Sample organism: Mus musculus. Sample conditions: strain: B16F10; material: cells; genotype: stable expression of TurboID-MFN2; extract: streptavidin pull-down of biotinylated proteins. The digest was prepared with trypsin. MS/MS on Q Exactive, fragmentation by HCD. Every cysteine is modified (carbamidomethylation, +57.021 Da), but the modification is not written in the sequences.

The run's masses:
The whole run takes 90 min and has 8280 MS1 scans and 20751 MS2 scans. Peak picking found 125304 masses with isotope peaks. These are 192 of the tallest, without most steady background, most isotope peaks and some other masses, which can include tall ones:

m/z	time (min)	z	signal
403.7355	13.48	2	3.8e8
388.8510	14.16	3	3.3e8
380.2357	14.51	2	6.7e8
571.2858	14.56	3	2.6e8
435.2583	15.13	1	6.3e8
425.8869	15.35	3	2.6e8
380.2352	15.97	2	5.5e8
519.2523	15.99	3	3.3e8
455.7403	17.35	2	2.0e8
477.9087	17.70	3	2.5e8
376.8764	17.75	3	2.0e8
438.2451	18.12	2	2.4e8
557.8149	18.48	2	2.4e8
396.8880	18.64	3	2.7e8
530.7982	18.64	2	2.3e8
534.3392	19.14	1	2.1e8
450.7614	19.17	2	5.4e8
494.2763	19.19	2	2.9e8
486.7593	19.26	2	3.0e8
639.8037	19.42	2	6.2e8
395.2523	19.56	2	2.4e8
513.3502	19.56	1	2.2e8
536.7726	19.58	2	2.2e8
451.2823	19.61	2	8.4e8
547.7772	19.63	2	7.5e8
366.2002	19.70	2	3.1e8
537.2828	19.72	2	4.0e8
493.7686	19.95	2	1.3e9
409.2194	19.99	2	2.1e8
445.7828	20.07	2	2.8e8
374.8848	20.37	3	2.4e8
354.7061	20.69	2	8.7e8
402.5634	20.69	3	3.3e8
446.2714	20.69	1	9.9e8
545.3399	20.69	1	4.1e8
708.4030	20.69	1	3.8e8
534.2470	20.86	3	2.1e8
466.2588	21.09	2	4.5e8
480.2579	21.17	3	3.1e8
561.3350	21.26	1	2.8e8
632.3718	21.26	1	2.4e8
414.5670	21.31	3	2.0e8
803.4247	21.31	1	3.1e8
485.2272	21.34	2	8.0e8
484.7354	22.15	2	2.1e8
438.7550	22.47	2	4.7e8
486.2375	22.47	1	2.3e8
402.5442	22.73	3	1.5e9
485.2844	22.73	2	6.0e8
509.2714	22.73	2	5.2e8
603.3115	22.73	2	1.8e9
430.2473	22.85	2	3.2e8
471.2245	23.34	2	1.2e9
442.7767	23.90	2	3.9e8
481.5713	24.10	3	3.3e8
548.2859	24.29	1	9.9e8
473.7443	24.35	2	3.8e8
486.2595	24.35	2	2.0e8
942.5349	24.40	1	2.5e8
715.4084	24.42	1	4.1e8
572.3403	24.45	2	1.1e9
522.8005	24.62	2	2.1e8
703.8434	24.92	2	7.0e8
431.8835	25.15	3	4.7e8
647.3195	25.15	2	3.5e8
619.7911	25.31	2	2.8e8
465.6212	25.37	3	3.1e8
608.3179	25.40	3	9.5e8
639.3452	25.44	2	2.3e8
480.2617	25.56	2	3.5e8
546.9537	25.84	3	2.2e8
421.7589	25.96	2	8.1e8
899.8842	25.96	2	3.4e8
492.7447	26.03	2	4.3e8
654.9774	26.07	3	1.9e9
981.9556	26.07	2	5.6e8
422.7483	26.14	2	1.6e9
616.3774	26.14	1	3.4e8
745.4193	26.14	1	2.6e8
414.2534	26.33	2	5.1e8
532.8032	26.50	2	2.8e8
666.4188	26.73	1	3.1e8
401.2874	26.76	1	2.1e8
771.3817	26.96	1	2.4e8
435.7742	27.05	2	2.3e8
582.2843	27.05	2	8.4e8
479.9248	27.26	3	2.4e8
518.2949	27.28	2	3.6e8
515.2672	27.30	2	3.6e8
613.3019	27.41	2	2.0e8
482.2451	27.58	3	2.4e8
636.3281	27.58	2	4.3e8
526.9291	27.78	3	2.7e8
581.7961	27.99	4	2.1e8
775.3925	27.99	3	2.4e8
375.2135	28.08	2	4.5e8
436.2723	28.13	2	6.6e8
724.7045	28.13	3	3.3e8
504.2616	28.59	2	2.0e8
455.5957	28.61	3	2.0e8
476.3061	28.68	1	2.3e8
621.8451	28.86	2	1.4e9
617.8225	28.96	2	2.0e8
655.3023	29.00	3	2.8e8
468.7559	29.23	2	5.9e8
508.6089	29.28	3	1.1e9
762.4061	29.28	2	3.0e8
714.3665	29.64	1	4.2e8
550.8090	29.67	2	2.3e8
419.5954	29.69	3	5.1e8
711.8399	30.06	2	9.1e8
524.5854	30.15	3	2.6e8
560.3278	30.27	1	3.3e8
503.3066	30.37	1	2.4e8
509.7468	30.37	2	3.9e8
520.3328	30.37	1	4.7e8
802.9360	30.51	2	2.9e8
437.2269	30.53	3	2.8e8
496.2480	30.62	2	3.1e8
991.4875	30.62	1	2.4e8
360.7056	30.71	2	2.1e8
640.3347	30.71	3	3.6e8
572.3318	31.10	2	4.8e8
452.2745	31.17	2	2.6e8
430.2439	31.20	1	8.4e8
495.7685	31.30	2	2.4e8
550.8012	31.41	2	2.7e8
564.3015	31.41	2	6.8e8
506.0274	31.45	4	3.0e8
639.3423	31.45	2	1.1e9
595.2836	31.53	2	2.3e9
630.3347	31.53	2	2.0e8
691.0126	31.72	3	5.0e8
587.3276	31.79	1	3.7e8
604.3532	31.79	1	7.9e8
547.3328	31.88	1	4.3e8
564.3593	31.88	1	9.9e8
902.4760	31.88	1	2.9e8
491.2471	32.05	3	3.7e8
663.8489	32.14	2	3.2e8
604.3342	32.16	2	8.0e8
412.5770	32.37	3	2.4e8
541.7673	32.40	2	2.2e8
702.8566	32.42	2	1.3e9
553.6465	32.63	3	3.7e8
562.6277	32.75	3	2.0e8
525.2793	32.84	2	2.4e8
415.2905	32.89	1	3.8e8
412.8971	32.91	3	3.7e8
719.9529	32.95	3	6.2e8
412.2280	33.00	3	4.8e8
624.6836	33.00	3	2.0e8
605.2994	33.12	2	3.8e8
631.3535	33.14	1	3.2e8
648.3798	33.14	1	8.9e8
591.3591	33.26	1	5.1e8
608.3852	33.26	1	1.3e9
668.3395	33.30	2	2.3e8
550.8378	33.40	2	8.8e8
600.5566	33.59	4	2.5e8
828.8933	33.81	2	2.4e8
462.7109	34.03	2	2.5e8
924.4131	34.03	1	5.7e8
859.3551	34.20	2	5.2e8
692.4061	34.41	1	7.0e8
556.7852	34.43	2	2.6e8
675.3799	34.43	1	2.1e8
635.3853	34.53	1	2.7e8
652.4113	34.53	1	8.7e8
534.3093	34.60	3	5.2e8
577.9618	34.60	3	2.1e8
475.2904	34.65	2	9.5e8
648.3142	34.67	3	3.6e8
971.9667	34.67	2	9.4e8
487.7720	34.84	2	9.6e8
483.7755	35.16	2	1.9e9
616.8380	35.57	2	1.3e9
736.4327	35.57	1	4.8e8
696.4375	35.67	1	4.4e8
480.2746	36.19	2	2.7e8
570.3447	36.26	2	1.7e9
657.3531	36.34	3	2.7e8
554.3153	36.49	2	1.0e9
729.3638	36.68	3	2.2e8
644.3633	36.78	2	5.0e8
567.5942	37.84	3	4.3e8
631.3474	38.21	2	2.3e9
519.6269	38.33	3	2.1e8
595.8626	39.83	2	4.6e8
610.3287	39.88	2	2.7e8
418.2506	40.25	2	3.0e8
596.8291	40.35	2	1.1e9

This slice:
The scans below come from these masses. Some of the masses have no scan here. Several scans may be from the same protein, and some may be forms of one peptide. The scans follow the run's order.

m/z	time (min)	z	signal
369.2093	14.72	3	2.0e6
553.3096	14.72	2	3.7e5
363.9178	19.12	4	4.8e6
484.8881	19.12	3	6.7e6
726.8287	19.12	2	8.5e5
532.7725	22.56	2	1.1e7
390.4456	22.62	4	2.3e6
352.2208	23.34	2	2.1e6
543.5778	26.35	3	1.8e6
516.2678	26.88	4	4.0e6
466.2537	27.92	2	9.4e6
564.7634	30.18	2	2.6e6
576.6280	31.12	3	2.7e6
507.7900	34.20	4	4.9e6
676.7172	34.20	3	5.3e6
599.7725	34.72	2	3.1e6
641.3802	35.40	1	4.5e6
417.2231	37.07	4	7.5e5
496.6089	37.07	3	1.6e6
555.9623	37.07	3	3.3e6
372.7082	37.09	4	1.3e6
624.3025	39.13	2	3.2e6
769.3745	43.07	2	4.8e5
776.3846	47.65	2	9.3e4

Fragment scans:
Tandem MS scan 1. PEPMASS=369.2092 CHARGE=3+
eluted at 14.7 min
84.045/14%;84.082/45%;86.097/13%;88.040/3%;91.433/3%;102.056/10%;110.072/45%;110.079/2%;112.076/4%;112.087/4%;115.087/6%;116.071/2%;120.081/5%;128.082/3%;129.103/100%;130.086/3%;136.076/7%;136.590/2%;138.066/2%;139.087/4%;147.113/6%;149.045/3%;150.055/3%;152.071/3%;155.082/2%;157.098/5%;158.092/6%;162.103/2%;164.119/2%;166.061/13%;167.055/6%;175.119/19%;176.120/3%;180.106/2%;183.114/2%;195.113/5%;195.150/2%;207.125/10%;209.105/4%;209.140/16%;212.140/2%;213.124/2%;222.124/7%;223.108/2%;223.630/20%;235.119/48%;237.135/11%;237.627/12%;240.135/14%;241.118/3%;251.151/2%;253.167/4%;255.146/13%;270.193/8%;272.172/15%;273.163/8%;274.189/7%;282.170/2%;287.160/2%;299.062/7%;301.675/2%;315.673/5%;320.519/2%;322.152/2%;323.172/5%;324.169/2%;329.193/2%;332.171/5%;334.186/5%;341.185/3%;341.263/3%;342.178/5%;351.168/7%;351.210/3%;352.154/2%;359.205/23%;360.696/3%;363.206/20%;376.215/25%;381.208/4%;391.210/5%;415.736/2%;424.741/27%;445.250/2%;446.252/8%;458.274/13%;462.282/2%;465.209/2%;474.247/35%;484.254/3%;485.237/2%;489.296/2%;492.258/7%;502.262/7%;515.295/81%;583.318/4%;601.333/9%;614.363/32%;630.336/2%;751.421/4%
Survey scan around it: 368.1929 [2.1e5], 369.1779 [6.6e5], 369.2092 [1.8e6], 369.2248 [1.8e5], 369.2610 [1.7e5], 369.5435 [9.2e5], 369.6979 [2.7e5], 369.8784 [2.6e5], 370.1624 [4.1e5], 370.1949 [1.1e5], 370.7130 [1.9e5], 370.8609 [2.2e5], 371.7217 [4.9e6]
Labelled peaks:
  175.119 y1 +R
  272.172 y2 +P
  136.590 y2^2+
  359.205 y3 +S
  180.106 y3^2+
  458.274 y4 +V
  515.295 y5 +G
  614.363 y6 +V
  751.421 y7 +H
  376.215 y7^2+
  424.741 y8^2+ +P
  492.258 b4
  158.092 y1-NH3
  255.146 y2-NH3
  342.178 y3-NH3
  415.736 y8-H2O^2+
  240.135 b2-H2O
  241.118 b2-NH3
  474.247 b4-H2O
  237.627 b4-H2O^2+
  287.160 b5-H2O^2+
  630.336 b6-H2O
  315.673 b6-H2O^2+
  102.056 a1
  363.206 prec-H2O^3+
  129.103 internal VG-CO
  157.098 internal VG
  207.125 internal PH-CO
  209.140 internal HV-CO
  235.119 internal PH
  237.135 internal HV
  334.186 internal PHV
  341.185 internal GVSP
  391.210 internal PHVG
  462.282 internal KPHV
  84.045 E-H2O immonium
  84.082 K-NH3 immonium
  110.072 H immonium
  112.087 R-NH3 immonium
Possible identities:
- EKPHVGVSPR: 0.99
Source protein: Lysine-specific demethylase 9 (Rsbn1, Q80T69)

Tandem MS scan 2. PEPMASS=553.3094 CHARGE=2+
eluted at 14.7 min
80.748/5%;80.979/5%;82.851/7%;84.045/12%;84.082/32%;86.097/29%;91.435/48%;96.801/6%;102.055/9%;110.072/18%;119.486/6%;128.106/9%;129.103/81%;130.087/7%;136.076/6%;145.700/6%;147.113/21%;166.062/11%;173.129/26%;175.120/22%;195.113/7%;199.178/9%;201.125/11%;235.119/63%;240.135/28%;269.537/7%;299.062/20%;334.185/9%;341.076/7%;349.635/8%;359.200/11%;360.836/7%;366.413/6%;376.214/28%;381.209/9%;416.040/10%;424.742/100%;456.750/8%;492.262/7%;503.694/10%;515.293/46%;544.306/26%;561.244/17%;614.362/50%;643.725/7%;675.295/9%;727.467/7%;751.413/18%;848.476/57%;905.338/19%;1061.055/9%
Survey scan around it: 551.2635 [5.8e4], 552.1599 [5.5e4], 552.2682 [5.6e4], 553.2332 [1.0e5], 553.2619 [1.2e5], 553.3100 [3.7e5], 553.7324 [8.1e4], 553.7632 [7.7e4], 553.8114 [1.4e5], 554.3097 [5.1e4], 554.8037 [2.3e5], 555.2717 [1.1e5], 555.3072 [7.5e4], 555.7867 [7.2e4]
Same neutral mass as scan 1, in a different charge state and at about the same time. Recurring here: that scan's b4, y1, y3, y5, y6, y7, y7^2+ and y8^2+.
Labelled peaks:
  175.120 y1 +R
  359.200 y3 +SP
  515.293 y5 +GV
  614.362 y6 +V
  751.413 y7 +H
  376.214 y7^2+
  848.476 y8 +P
  424.742 y8^2+
  492.262 b4
  240.135 b2-H2O
  102.055 a1
  544.306 prec-H2O^2+
  235.119 internal PH
  334.185 internal PHV
  84.045 E-H2O immonium
  84.082 K-NH3 immonium
  110.072 H immonium
Possible identities:
- EKPHVGVSPR: 0.99
Source protein: Lysine-specific demethylase 9 (Rsbn1, Q80T69)

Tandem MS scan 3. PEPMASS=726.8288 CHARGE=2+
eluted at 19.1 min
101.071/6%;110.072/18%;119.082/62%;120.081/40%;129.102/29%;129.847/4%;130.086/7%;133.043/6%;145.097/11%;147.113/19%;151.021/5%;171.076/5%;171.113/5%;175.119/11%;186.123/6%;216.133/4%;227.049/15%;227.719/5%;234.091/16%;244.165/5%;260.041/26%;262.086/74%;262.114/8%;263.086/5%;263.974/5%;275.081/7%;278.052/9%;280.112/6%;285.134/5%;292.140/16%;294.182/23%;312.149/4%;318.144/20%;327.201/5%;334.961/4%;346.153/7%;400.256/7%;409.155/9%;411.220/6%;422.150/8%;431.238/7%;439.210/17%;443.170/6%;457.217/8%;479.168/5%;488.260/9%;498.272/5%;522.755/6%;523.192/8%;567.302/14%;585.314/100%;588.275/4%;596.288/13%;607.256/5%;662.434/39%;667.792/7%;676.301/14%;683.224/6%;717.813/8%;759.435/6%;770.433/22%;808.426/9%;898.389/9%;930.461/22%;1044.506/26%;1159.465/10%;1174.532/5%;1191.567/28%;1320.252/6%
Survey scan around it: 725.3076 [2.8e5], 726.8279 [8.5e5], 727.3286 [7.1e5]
Labelled peaks:
  147.113 y1 +K
  294.182 y2 +F
  431.238 y3 +H
  488.260 y4 +G
  585.314 y5 +P
  770.433 y7 +GK
  930.461 y8 +C
  1044.506 y9 +N
  522.755 y9^2+
  1191.567 y10 +F
  596.288 y10^2+
  676.301 y11^2+ +C
  262.086 b2 +TC
  409.155 b3 +F
  523.192 b4 +N
  683.224 b5 +C
  1159.465 b10
  129.102 y1-H2O
  130.086 y1-NH3
  457.217 y8-NH3^2+
  1174.532 y10-NH3
  667.792 y11-NH3^2+
  234.091 a2
  717.813 prec-H2O^2+
  186.123 internal GK
  275.081 internal NC
  285.134 internal HF
  292.140 internal PGH
  346.153 internal CGK
  422.150 internal CFN
  439.210 internal PGHF
  479.168 internal FNCG
  110.072 H immonium
  120.081 F immonium
  133.043 C(cam) immonium
Possible identities:
- TCFNCGKPGHFK: 0.99
Source protein: human endogenous retrovirus K endopeptidase (gag, Q61213)

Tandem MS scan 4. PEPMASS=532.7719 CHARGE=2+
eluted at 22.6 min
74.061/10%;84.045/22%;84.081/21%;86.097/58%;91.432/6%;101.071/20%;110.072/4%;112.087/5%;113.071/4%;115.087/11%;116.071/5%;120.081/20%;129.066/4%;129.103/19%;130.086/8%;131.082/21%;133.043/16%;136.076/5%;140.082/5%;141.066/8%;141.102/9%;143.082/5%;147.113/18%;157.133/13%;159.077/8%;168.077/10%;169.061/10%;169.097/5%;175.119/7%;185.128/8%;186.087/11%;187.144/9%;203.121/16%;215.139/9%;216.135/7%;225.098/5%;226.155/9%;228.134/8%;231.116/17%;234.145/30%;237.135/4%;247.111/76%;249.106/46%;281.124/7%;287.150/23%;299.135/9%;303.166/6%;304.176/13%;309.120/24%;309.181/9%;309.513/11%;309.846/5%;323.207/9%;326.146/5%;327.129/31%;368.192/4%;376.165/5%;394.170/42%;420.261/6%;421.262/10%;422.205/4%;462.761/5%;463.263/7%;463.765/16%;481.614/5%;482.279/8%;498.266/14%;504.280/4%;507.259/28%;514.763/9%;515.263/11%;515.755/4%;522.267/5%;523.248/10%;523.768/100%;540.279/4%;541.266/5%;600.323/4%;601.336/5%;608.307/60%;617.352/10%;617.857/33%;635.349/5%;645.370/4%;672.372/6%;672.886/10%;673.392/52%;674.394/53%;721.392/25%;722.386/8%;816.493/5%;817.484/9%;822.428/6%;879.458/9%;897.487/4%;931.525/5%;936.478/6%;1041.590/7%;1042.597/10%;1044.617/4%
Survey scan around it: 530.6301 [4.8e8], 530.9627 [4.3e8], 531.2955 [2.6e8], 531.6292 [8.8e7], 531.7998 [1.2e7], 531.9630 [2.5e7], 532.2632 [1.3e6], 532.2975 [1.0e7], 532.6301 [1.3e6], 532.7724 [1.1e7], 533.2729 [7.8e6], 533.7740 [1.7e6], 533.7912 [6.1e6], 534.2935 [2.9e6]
Labelled peaks:
  147.113 y1 +K
  234.145 y2 +S
  507.259 y4 +LC
  608.307 y5 +T
  721.392 y6 +L
  879.458 y8 +GT
  936.478 y9 +G
  186.087 b2 +QG
  129.103 y1-H2O
  130.086 y1-NH3
  216.135 y2-H2O
  376.165 y3-H2O
  168.077 b2-H2O
  169.061 b2-NH3
  225.098 b3-H2O
  326.146 b4-H2O
  327.129 b4-NH3
  540.279 b6-H2O
  541.266 b6-NH3
  101.071 a1
  523.768 prec-H2O^2+
  74.061 T immonium
  84.045 Q-NH3 immonium
  84.081 K-NH3 immonium
  86.097 L/I immonium
  133.043 C(cam) immonium
Possible identities:
- QGGTLTLCSK: 0.99
Source protein: human endogenous retrovirus K endopeptidase (gag, Q61213)

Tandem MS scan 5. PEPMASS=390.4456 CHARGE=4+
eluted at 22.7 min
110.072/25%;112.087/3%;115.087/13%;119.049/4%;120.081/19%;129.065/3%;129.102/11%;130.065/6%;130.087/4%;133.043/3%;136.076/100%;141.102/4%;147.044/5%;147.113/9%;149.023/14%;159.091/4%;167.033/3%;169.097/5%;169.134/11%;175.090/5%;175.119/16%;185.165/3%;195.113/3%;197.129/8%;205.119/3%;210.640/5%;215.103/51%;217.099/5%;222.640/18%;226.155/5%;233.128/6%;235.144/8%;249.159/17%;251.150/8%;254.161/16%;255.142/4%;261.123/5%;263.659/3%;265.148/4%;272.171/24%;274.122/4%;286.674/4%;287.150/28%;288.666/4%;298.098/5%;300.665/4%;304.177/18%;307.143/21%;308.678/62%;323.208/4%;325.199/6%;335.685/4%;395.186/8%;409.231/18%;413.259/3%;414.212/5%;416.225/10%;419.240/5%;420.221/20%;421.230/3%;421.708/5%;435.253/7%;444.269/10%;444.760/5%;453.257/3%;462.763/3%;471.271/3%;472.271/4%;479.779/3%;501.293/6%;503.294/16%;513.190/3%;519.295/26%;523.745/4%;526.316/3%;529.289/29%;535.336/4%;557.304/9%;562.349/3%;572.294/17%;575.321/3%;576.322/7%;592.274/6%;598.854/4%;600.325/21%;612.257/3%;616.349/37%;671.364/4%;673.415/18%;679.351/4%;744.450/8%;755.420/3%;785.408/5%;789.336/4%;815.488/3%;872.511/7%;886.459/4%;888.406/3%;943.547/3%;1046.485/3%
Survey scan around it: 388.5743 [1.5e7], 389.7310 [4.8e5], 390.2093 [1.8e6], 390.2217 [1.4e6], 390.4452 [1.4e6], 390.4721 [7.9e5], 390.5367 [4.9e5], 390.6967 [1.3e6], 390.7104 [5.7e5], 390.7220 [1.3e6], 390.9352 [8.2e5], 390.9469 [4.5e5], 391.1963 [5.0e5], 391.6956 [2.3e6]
Labelled peaks:
  175.119 y1 +R
  272.171 y2 +P
  409.231 y3 +H
  205.119 y3^2+
  572.294 y4 +Y
  671.364 y5 +V
  785.408 y6 +N
  886.459 y7 +T
  1046.485 y8 +C
  523.745 y8^2+
  592.274 y9^2+ +H
  395.186 y9^3+
  888.406 b7
  254.161 y2-H2O
  255.142 y2-NH3
  235.144 a2
  414.212 internal YLH
  513.190 internal HCTN
  110.072 H immonium
  112.087 R-NH3 immonium
  133.043 C(cam) immonium
  136.076 Y immonium
Possible identities:
- VYLHCTNVYHPR: 0.99
Source protein: Heparanase (Hpse, Q6YGZ1)

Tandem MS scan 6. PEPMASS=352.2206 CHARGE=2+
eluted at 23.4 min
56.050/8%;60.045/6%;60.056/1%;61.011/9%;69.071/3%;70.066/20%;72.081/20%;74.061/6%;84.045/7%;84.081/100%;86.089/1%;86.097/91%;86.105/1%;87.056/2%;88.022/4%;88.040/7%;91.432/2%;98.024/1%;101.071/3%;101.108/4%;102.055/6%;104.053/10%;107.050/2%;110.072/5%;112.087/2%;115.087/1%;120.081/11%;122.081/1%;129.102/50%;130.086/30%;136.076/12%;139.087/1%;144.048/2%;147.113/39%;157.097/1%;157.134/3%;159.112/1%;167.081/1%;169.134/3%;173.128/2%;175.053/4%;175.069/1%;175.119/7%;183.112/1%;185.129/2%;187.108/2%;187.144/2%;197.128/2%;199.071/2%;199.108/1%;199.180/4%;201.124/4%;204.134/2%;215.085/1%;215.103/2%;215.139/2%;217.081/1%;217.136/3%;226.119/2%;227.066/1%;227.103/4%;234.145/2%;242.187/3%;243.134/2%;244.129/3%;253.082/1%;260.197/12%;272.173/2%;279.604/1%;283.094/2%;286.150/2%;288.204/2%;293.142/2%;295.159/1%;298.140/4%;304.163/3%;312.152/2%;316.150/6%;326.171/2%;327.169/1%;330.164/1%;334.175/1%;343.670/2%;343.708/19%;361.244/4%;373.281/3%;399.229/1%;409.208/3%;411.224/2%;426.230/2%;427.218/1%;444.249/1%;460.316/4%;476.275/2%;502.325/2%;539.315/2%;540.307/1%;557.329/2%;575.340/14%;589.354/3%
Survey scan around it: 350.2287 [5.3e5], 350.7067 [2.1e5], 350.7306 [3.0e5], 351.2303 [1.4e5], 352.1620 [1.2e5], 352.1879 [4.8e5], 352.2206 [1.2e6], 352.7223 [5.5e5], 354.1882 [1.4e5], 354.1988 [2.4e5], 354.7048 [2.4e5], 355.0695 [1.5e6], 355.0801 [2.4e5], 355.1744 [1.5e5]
Labelled peaks:
  147.113 y1 +K
  260.197 y2 +L
  373.281 y3 +L
  460.316 y4 +S
  187.108 b2 +SV
  244.129 b3 +G
  444.249 b5 +SL
  557.329 b6 +L
  129.102 y1-H2O
  130.086 y1-NH3
  242.187 y2-H2O
  226.119 b3-H2O
  426.230 b5-H2O
  539.315 b6-H2O
  60.045 a1
  159.112 a2
  343.708 prec-NH3^2+
  72.081 V immonium
  84.081 K-NH3 immonium
  86.097 L/I immonium
  101.108 K immonium
Possible identities:
- SVGSLLK: 0.30
- SVGSIIK: 0.30
- SVGSILK: 0.30
- TAALSLK: 0.10
Source protein: non-specific serine/threonine protein kinase (Mast4, A0A668KMA1) (or a close relative)

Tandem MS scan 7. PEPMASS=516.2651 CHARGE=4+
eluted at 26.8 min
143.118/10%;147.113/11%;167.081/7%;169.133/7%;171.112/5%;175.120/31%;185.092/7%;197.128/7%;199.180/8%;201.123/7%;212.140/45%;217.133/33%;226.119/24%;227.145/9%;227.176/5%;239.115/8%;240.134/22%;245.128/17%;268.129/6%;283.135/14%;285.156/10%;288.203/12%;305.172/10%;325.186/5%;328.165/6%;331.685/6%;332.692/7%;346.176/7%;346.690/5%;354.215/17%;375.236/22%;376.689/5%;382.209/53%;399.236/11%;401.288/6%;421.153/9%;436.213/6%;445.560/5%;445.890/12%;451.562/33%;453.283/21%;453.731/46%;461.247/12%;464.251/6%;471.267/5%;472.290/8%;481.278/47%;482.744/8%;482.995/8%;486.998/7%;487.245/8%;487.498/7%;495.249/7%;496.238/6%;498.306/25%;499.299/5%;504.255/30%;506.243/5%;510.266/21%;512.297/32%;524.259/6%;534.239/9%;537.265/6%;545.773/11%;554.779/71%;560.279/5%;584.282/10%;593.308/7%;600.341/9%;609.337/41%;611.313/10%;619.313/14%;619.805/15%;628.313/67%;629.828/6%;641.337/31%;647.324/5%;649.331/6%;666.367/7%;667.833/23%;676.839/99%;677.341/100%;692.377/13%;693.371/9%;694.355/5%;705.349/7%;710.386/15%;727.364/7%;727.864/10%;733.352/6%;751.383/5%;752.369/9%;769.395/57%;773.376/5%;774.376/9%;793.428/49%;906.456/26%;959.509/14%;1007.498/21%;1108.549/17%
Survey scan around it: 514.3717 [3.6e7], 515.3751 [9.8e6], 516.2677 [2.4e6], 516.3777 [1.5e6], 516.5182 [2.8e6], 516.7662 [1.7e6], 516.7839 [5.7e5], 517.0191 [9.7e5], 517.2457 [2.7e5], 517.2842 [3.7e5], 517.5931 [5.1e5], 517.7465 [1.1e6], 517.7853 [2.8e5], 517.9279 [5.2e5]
Labelled peaks:
  175.120 y1 +R
  288.203 y2 +I
  375.236 y3 +S
  512.297 y4 +H
  641.337 y5 +E
  769.395 y6 +Q
  906.456 y7 +H
  453.731 y7^2+
  1007.498 y8 +T
  504.255 y8^2+
  1108.549 y9 +T
  554.779 y9^2+
  628.313 y10^2+ +F
  676.839 y11^2+ +P
  451.562 y11^3+
  727.364 y12^2+ +T
  197.128 b2 +VP
  325.186 b3 +Q
  382.209 b4 +G
  481.278 b5 +V
  609.337 b6 +Q
  710.386 b7 +T
  751.383 y6-H2O
  752.369 y6-NH3
  376.689 y6-NH3^2+
  495.249 y8-H2O^2+
  545.773 y9-H2O^2+
  619.313 y10-H2O^2+
  619.805 y10-NH3^2+
  667.833 y11-H2O^2+
  464.251 b5-NH3
  692.377 b7-H2O
  169.133 a2
  354.215 a4
  453.283 a5
  201.123 internal SI
  217.133 internal PF-CO
  226.119 internal PQ
  239.115 internal TH
  245.128 internal PF
  285.156 internal QGV
  328.165 internal TPF-H2O
  346.176 internal TPF
  510.266 internal PQGVQ
  584.282 internal PFTTH
  611.313 internal PQGVQT
  677.341 y11^2+ isotope
  727.864 y12^2+ isotope
Possible identities:
- VPQGVQTPFTTHQEHSIR: 0.95
Source protein: Lysine-specific demethylase 9 (Rsbn1, Q80T69)

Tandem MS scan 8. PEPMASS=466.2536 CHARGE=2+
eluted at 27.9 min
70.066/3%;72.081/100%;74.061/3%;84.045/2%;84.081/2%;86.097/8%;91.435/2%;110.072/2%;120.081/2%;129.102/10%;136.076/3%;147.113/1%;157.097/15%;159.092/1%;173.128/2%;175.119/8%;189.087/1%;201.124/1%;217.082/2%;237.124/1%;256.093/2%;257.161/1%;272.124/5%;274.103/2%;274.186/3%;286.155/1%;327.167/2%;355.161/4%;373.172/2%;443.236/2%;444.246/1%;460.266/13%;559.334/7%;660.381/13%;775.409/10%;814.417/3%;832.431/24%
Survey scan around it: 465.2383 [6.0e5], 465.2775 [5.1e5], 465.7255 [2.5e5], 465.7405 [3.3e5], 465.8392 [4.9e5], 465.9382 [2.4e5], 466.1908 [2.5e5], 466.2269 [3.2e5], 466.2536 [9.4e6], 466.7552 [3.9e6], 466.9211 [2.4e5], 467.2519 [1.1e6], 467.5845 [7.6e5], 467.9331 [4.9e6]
Labelled peaks:
  175.119 y1 +R
  274.186 y2 +V
  460.266 y3 +W
  559.334 y4 +V
  660.381 y5 +T
  775.409 y6 +D
  832.431 y7 +G
  157.097 b2 +VG
  272.124 b3 +D
  373.172 b4 +T
  257.161 y2-NH3
  443.236 y3-NH3
  814.417 y7-H2O
  355.161 b4-H2O
  129.102 a2
  173.128 internal TV-CO
  189.087 internal DT-CO
  201.124 internal TV
  217.082 internal DT
  256.093 internal GDT-H2O
  274.103 internal GDT
  286.155 internal VW
  72.081 V immonium
  74.061 T immonium
  159.092 W immonium
Possible identities:
- VGDTVWVR: 0.99
Source protein: Gag-Pol polyprotein (gag-pro-pol, G4V4Z1)

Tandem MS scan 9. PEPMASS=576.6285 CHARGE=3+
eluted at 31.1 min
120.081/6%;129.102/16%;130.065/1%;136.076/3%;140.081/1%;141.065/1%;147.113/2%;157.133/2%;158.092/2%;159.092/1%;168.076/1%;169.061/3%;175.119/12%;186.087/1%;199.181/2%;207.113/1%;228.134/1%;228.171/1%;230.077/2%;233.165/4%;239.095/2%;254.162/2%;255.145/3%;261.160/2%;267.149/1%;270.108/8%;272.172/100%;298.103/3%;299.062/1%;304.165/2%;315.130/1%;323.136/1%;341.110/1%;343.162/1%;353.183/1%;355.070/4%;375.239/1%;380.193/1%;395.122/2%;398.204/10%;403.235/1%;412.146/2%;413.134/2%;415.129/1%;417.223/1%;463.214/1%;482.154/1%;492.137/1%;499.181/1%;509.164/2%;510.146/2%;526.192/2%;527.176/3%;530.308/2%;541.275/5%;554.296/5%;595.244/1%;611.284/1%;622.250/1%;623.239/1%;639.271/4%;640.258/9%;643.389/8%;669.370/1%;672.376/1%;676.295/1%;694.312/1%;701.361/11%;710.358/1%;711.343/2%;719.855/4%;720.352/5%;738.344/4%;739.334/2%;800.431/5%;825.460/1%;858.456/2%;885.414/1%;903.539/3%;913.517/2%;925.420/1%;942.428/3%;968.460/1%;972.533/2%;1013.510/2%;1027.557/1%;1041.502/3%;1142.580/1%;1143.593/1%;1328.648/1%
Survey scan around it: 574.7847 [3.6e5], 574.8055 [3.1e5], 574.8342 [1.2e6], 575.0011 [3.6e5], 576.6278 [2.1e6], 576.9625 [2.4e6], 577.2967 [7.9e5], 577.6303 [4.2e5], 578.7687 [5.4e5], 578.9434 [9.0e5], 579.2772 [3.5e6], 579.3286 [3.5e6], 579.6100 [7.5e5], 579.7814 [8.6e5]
Labelled peaks:
  175.119 y1 +R
  272.172 y2 +P
  541.275 y5 +PGD
  669.370 y6 +K
  825.460 y8 +GV
  972.533 y9 +F
  186.087 b2 +QG
  315.130 b3 +E
  254.162 y2-H2O
  255.145 y2-NH3
  168.076 b2-H2O
  169.061 b2-NH3
  298.103 b3-NH3
  412.146 b4-H2O
  413.134 b4-NH3
  526.192 b5-H2O
  527.176 b5-NH3
  639.271 b6-H2O
  640.258 b6-NH3
  738.344 b7-H2O
  739.334 b7-NH3
  885.414 b8-H2O
  942.428 b9-H2O
  1041.502 b10-H2O
  719.855 b14-H2O^2+
  720.352 b14-NH3^2+
  158.092 a2
  228.134 internal NL
  228.171 internal VK
  230.077 internal DN
  270.108 internal PGD
  304.165 internal VFG
  343.162 internal DNL
  398.204 internal KPGD
  403.235 internal VFGV
  120.081 F immonium
Possible identities:
- QGEDNLVFGVKPGDPR: 0.99
Source protein: DNA-directed RNA polymerase I subunit RPA2 (Polr1b, P70700)

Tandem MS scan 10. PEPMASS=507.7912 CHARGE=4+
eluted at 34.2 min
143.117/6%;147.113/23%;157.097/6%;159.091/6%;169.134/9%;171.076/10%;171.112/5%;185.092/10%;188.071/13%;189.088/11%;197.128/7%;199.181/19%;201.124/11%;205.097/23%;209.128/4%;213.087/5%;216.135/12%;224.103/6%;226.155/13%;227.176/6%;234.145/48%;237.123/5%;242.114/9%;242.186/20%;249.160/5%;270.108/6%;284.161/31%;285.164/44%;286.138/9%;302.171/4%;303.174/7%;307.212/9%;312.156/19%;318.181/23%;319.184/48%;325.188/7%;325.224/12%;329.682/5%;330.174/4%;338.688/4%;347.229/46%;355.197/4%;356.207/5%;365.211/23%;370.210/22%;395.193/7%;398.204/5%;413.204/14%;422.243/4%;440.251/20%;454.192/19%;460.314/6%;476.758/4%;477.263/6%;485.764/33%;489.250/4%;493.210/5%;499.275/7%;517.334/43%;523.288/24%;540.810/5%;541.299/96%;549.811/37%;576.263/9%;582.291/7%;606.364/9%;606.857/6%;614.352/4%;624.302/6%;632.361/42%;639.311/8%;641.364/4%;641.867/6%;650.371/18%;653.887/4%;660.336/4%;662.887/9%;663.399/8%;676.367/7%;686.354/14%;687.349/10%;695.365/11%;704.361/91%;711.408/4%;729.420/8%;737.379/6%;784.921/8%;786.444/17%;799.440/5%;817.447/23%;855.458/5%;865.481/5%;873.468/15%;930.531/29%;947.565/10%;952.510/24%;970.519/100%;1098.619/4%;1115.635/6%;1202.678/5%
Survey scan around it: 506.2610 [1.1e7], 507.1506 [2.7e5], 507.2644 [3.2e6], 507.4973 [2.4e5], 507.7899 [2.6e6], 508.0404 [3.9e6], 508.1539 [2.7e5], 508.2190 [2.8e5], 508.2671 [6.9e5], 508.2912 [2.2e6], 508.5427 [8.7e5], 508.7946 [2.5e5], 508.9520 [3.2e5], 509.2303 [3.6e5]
Labelled peaks:
  147.113 y1 +K
  234.145 y2 +S
  347.229 y3 +L
  460.314 y4 +L
  517.334 y5 +G
  632.361 y6 +D
  729.420 y7 +P
  365.211 y7^2+
  786.444 y8 +G
  873.468 y9 +S
  970.519 y10 +P
  485.764 y10^2+
  1098.619 y11 +K
  549.811 y11^2+
  226.155 b2 +KP
  325.224 b3 +V
  440.251 b4 +D
  541.299 b5 +T
  704.361 b6 +Y
  817.447 b7 +L
  930.531 b8 +L
  650.371 b12^2+
  784.921 b15^2+ +PDG
  216.135 y2-H2O
  614.352 y6-H2O
  711.408 y7-H2O
  356.207 y7-H2O^2+
  855.458 y9-H2O
  952.510 y10-H2O
  476.758 y10-H2O^2+
  540.810 y11-H2O^2+
  653.887 y13-H2O^2+
  209.128 b2-NH3
  307.212 b3-H2O
  422.243 b4-H2O
  523.288 b5-H2O
  686.354 b6-H2O
  799.440 b7-H2O
  641.364 b12-H2O^2+
  676.367 a6
  143.117 internal GL-CO
  157.097 internal PS-CO
  169.134 internal PV-CO
  171.112 internal GL
  185.092 internal PS
  197.128 internal PV
  199.181 internal LL-CO
  201.124 internal LS
  213.087 internal PD
  224.103 internal PSG-H2O
  227.176 internal LL
  242.114 internal PSG
  242.186 internal LK
  270.108 internal GPD
  286.138 internal DGL
  312.156 internal PVD
  370.210 internal KPSG
  413.204 internal PVDT
  454.192 internal PSGPD
  576.263 internal PVDTY
  641.867 b12-H2O^2+ isotope
Possible identities:
- KPVDTYLLKPSGPDGLLSK: 0.99
Source protein: Heparanase (Hpse, Q6YGZ1)

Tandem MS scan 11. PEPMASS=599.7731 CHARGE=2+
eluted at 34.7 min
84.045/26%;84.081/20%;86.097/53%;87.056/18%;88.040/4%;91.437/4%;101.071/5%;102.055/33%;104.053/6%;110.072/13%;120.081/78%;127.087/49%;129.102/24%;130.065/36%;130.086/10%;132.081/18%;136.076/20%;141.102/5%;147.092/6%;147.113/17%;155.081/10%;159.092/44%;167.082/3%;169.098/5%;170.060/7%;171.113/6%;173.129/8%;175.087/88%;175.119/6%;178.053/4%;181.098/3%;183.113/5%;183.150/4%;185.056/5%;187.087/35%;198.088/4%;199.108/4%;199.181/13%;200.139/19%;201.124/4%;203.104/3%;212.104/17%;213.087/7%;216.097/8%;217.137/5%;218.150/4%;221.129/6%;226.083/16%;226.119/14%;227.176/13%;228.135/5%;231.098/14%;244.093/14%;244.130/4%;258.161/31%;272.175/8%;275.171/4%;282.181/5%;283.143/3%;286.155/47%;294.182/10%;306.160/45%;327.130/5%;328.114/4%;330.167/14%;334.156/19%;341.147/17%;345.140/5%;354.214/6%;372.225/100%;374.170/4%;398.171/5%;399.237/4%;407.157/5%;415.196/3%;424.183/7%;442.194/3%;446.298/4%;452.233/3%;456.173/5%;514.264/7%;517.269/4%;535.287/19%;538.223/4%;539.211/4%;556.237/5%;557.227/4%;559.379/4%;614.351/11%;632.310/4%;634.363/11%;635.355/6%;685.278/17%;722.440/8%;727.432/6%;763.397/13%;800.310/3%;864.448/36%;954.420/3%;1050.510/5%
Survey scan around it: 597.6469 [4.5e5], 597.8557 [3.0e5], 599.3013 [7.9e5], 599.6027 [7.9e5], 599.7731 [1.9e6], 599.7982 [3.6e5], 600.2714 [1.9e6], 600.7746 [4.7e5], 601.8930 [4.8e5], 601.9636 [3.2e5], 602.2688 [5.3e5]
Labelled peaks: -
Possible identities: no reliable match
A peptide near this m/z would explain some peaks: FWTEVYPGAK/2 at m/z 599.30, with y1 147.113, y2 218.150, y3 275.171, b2 334.156, y4 372.225, y5 535.287, y7 763.397, y8 864.448

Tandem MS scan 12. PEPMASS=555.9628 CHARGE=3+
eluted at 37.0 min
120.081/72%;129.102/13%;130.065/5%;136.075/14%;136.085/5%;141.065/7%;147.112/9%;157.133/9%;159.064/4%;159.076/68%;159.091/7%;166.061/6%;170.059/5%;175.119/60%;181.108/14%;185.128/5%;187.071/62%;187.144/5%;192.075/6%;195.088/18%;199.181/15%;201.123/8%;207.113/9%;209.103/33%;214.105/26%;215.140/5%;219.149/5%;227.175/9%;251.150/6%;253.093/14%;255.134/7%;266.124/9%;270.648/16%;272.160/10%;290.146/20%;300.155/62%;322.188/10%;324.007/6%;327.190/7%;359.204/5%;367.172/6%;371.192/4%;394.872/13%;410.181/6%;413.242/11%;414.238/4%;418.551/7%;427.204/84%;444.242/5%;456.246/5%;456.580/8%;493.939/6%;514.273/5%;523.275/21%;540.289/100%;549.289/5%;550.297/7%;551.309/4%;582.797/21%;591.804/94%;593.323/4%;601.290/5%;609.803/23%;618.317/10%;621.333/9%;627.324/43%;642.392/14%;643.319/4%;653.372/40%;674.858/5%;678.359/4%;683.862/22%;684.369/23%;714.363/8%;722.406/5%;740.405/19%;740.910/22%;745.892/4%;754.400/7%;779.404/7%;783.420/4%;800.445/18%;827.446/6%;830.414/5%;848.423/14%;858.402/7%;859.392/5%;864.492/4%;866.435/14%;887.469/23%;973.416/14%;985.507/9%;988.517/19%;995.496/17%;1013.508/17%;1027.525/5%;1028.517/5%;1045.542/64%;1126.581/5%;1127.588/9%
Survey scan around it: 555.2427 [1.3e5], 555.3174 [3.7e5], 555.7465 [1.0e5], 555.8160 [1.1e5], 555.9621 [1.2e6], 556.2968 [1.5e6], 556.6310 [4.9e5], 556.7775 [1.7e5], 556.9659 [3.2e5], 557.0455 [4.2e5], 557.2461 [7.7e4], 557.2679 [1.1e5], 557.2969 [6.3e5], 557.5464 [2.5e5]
Labelled peaks:
  175.119 y1 +R
  290.146 y2 +D
  427.204 y3 +H
  214.105 y3^2+
  540.289 y4 +L
  270.648 y4^2+
  653.372 y5 +L
  327.190 y5^2+
  800.445 y6 +F
  887.469 y7 +S
  444.242 y7^2+
  988.517 y8 +T
  1045.542 y9 +G
  523.275 y9^2+
  591.804 y10^2+ +H
  627.324 y11^2+ +A
  683.862 y12^2+ +L
  456.246 y12^3+
  740.405 y13^2+ +L
  493.939 y13^3+
  187.071 b2 +DA
  300.155 b3 +L
  413.242 b4 +L
  621.333 b6 +AH
  678.359 b7 +G
  779.404 b8 +T
  866.435 b9 +S
  1013.508 b10 +F
  1126.581 b11 +L
  410.181 y3-NH3
  783.420 y6-NH3
  1027.525 y9-H2O
  1028.517 y9-NH3
  514.273 y9-H2O^2+
  582.797 y10-H2O^2+
  618.317 y11-H2O^2+
  674.858 y12-H2O^2+
  848.423 b9-H2O
  995.496 b10-H2O
  159.076 a2
  272.160 a3
  985.507 a10
  157.133 internal AL-CO
  181.108 internal AH-CO
  185.128 internal AL
  195.088 internal HG
  199.181 internal LL-CO
  209.103 internal AH
  227.175 internal LL
  251.150 internal LH
  253.093 internal HD
  266.124 internal AHG
  322.188 internal LAH
  367.172 internal AHGT
  120.081 F immonium
  456.580 y12^3+ isotope
  684.369 y12^2+ isotope
  740.910 y13^2+ isotope
Possible identities:
- DALLAHGTSFLLHDR: 0.99
Source protein: DNA-directed RNA polymerase I subunit RPA2 (Polr1b, P70700)

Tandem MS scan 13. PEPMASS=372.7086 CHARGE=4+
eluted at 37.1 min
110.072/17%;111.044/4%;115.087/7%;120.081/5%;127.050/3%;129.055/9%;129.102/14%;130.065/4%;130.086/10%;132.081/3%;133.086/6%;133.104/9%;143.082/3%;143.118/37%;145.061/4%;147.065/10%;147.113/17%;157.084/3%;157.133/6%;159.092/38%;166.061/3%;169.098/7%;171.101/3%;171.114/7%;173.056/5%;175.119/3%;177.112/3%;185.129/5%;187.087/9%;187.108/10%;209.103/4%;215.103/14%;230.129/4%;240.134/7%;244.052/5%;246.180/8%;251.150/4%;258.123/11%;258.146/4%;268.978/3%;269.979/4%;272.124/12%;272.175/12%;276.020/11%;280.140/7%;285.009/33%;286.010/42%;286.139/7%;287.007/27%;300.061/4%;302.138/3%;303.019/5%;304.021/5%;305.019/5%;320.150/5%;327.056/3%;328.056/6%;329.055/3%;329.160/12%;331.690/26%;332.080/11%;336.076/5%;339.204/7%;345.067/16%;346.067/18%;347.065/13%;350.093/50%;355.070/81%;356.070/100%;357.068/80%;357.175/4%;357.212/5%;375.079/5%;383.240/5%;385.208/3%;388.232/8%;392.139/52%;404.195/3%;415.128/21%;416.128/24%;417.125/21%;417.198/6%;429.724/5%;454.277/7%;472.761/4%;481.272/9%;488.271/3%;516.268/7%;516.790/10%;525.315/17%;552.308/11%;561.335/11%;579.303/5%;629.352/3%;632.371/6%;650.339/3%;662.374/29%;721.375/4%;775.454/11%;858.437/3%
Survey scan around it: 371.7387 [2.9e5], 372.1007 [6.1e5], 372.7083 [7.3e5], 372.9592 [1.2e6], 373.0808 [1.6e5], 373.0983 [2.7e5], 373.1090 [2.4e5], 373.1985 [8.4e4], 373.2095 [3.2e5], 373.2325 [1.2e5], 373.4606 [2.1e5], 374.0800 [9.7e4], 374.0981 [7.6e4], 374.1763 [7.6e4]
Labelled peaks:
  147.113 y1 +K
  246.180 y2 +V
  383.240 y3 +H
  454.277 y4 +A
  525.315 y5 +A
  662.374 y6 +H
  331.690 y6^2+
  775.454 y7 +I
  388.232 y7^2+
  481.272 y8^2+ +W
  516.790 y9^2+ +A
  552.308 y10^2+ +A
  215.103 b2 +VD
  272.124 b3 +G
  385.208 b4 +I
  129.102 y1-H2O
  130.086 y1-NH3
  472.761 y8-NH3^2+
  187.108 a2
  357.212 a4
  280.140 internal HAA
  286.139 internal DGI
  329.160 internal AAW
  357.175 internal DGIA
  417.198 internal HAAH
  110.072 H immonium
  159.092 W immonium
Possible identities:
- VDGIAAWIHAAHVK: 0.99
Source protein: Gag-Pol polyprotein (gag-pro-pol, G4V4Z1)

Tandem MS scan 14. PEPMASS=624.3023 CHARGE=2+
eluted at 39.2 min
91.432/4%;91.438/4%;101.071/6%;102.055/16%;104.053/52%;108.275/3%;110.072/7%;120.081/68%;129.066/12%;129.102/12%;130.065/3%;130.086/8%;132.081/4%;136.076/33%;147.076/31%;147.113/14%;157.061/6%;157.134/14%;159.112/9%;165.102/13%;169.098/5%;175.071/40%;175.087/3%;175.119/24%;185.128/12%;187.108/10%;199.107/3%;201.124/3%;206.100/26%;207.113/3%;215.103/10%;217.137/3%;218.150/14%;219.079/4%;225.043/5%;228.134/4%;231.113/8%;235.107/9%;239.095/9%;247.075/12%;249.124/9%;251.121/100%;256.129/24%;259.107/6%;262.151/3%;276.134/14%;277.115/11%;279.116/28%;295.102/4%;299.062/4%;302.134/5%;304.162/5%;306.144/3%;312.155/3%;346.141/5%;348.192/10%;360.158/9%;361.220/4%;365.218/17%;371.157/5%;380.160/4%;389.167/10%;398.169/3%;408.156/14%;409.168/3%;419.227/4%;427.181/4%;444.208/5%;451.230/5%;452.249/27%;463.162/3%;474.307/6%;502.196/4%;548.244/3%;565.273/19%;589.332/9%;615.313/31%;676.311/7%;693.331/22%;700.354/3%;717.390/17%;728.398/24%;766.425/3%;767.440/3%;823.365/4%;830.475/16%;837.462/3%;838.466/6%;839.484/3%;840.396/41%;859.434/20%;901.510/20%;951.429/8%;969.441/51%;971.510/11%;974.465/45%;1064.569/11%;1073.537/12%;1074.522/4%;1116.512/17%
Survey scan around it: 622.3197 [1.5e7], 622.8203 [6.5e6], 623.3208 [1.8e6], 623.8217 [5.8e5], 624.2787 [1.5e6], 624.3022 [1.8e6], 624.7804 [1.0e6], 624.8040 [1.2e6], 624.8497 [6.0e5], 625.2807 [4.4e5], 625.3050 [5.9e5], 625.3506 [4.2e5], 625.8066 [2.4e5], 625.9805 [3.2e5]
Labelled peaks:
  147.113 y1 +K
  218.150 y2 +A
  365.218 y3 +F
  452.249 y4 +S
  615.313 y5 +Y
  728.398 y6 +L
  859.434 y7 +M
  974.465 y8 +D
  1073.537 y9 +V
  175.071 b2 +SS
  389.167 b4 +VD
  129.102 y1-H2O
  130.086 y1-NH3
  201.124 y2-NH3
  348.192 y3-NH3
  157.061 b2-H2O
  256.129 b3-H2O
  371.157 b4-H2O
  502.196 b5-H2O
  147.076 a2
  302.134 internal SVD
  306.144 internal SFA
  346.141 internal VDM
  360.158 internal DML
  380.160 internal YSF-H2O
  398.169 internal YSF
  104.053 M immonium
  120.081 F immonium
  136.076 Y immonium
Possible identities:
- SSVDMLYSFAK: 0.99
Source protein: Heparanase (Hpse, Q6YGZ1)
Further peaks fit a co-eluting peptide: ALYALQDIVSR/2 at m/z 624.85, with y1 175.119, b2 185.128, y2 262.151, y3 361.220, b4 419.227, y4 474.307, y5 589.332, y6 717.390, y7 830.475, y8 901.510, y9 1064.569

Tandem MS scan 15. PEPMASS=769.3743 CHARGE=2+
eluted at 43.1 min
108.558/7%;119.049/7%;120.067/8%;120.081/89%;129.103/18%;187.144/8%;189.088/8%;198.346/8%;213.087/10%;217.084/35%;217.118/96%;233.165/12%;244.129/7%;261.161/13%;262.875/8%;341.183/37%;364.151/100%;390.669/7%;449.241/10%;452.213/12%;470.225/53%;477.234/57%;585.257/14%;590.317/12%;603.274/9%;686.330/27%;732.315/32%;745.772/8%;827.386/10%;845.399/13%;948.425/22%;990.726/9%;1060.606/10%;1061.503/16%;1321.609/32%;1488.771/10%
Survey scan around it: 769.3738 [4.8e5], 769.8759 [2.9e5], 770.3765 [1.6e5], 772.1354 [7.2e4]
Labelled peaks:
  120.067 y1 +T
  217.118 y2 +P
  686.330 y6
  948.425 y8 +FD
  1061.503 y9 +I
  217.084 b2 +TD
  364.151 b3 +F
  477.234 b4 +L
  590.317 b5 +I
  1321.609 b11
  189.088 a2
  449.241 a4
  213.087 internal DP
  233.165 internal FL-CO
  244.129 internal DK
  261.161 internal FL
  341.183 internal PDK
  470.225 internal PDKE
  120.081 F immonium
Possible identities:
- TDFLIFDPDKEPT: 0.99
Source protein: Heparanase (Hpse, Q6YGZ1)

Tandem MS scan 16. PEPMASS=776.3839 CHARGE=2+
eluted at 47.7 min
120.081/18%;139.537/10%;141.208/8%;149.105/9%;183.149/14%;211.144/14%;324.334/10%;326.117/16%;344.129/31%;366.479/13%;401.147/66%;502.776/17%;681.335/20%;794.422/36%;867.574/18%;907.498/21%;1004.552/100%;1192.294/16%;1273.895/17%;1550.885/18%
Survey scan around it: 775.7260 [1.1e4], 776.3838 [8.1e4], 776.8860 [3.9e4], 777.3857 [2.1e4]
Labelled peaks:
  681.335 y5
  794.422 y6 +L
  907.498 y7 +L
  1004.552 y8 +P
  502.776 y8^2+
  344.129 b3 +[Gln->pyro-Glu]-QTM
  401.147 b4 +G
  326.117 b3-H2O
  183.149 internal PL-CO
  211.144 internal PL
  120.081 F immonium
Possible identities:
- [Gln->pyro-Glu]-QTMGFPLLTYQNR: 0.99
Source protein: DNA-directed RNA polymerase I subunit RPA2 (Polr1b, P70700)

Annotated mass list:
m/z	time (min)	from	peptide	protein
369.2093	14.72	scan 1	EKPHVGVSPR	Rsbn1
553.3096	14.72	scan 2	EKPHVGVSPR	Rsbn1
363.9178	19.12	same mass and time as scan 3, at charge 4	TCFNCGKPGHFK	gag
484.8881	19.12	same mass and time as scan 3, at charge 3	TCFNCGKPGHFK	gag
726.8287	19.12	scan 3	TCFNCGKPGHFK	gag
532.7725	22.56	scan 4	QGGTLTLCSK	gag
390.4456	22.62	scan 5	VYLHCTNVYHPR	Hpse
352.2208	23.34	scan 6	SVGSLLK (I or L uncertain)	Mast4 (or a close relative)
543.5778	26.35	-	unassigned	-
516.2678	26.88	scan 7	VPQGVQTPFTTHQEHSIR	Rsbn1
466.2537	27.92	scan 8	VGDTVWVR	gag-pro-pol
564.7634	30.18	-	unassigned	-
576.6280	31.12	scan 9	QGEDNLVFGVKPGDPR	Polr1b
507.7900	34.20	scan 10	KPVDTYLLKPSGPDGLLSK	Hpse
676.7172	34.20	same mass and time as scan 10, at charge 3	KPVDTYLLKPSGPDGLLSK	Hpse
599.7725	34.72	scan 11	unassigned	-
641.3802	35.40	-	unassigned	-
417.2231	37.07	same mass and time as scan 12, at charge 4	DALLAHGTSFLLHDR	Polr1b
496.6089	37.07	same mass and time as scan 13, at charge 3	VDGIAAWIHAAHVK	gag-pro-pol
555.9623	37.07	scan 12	DALLAHGTSFLLHDR	Polr1b
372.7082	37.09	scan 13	VDGIAAWIHAAHVK	gag-pro-pol
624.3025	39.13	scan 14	SSVDMLYSFAK	Hpse
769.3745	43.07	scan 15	TDFLIFDPDKEPT	Hpse
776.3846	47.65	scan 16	[Gln->pyro-Glu]-QTMGFPLLTYQNR	Polr1b

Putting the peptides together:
- Scans 1, 2 and 7: 2 peptides of Lysine-specific demethylase 9 (Rsbn1, Q80T69). These scans cover residues 73-82 and 329-346 of its 795 residues.
- Scans 3 and 4: 2 peptides of human endogenous retrovirus K endopeptidase (gag, Q61213). These scans cover residues 459-470 and 479-488 of its 827 residues.
- Scans 5, 10, 14 and 15: 4 peptides of Heparanase (Hpse, Q6YGZ1). These scans cover residues 91-103, 160-170, 425-436 and 465-483 of its 535 residues.
- Scans 8 and 13: 2 peptides of Gag-Pol polyprotein (gag-pro-pol, G4V4Z1). These scans cover residues 1657-1664 and 1691-1704 of its 1737 residues.
- Scans 9, 12 and 16: 3 peptides of DNA-directed RNA polymerase I subunit RPA2 (Polr1b, P70700). These scans cover residues 694-706, 787-802 and 1043-1057 of its 1135 residues.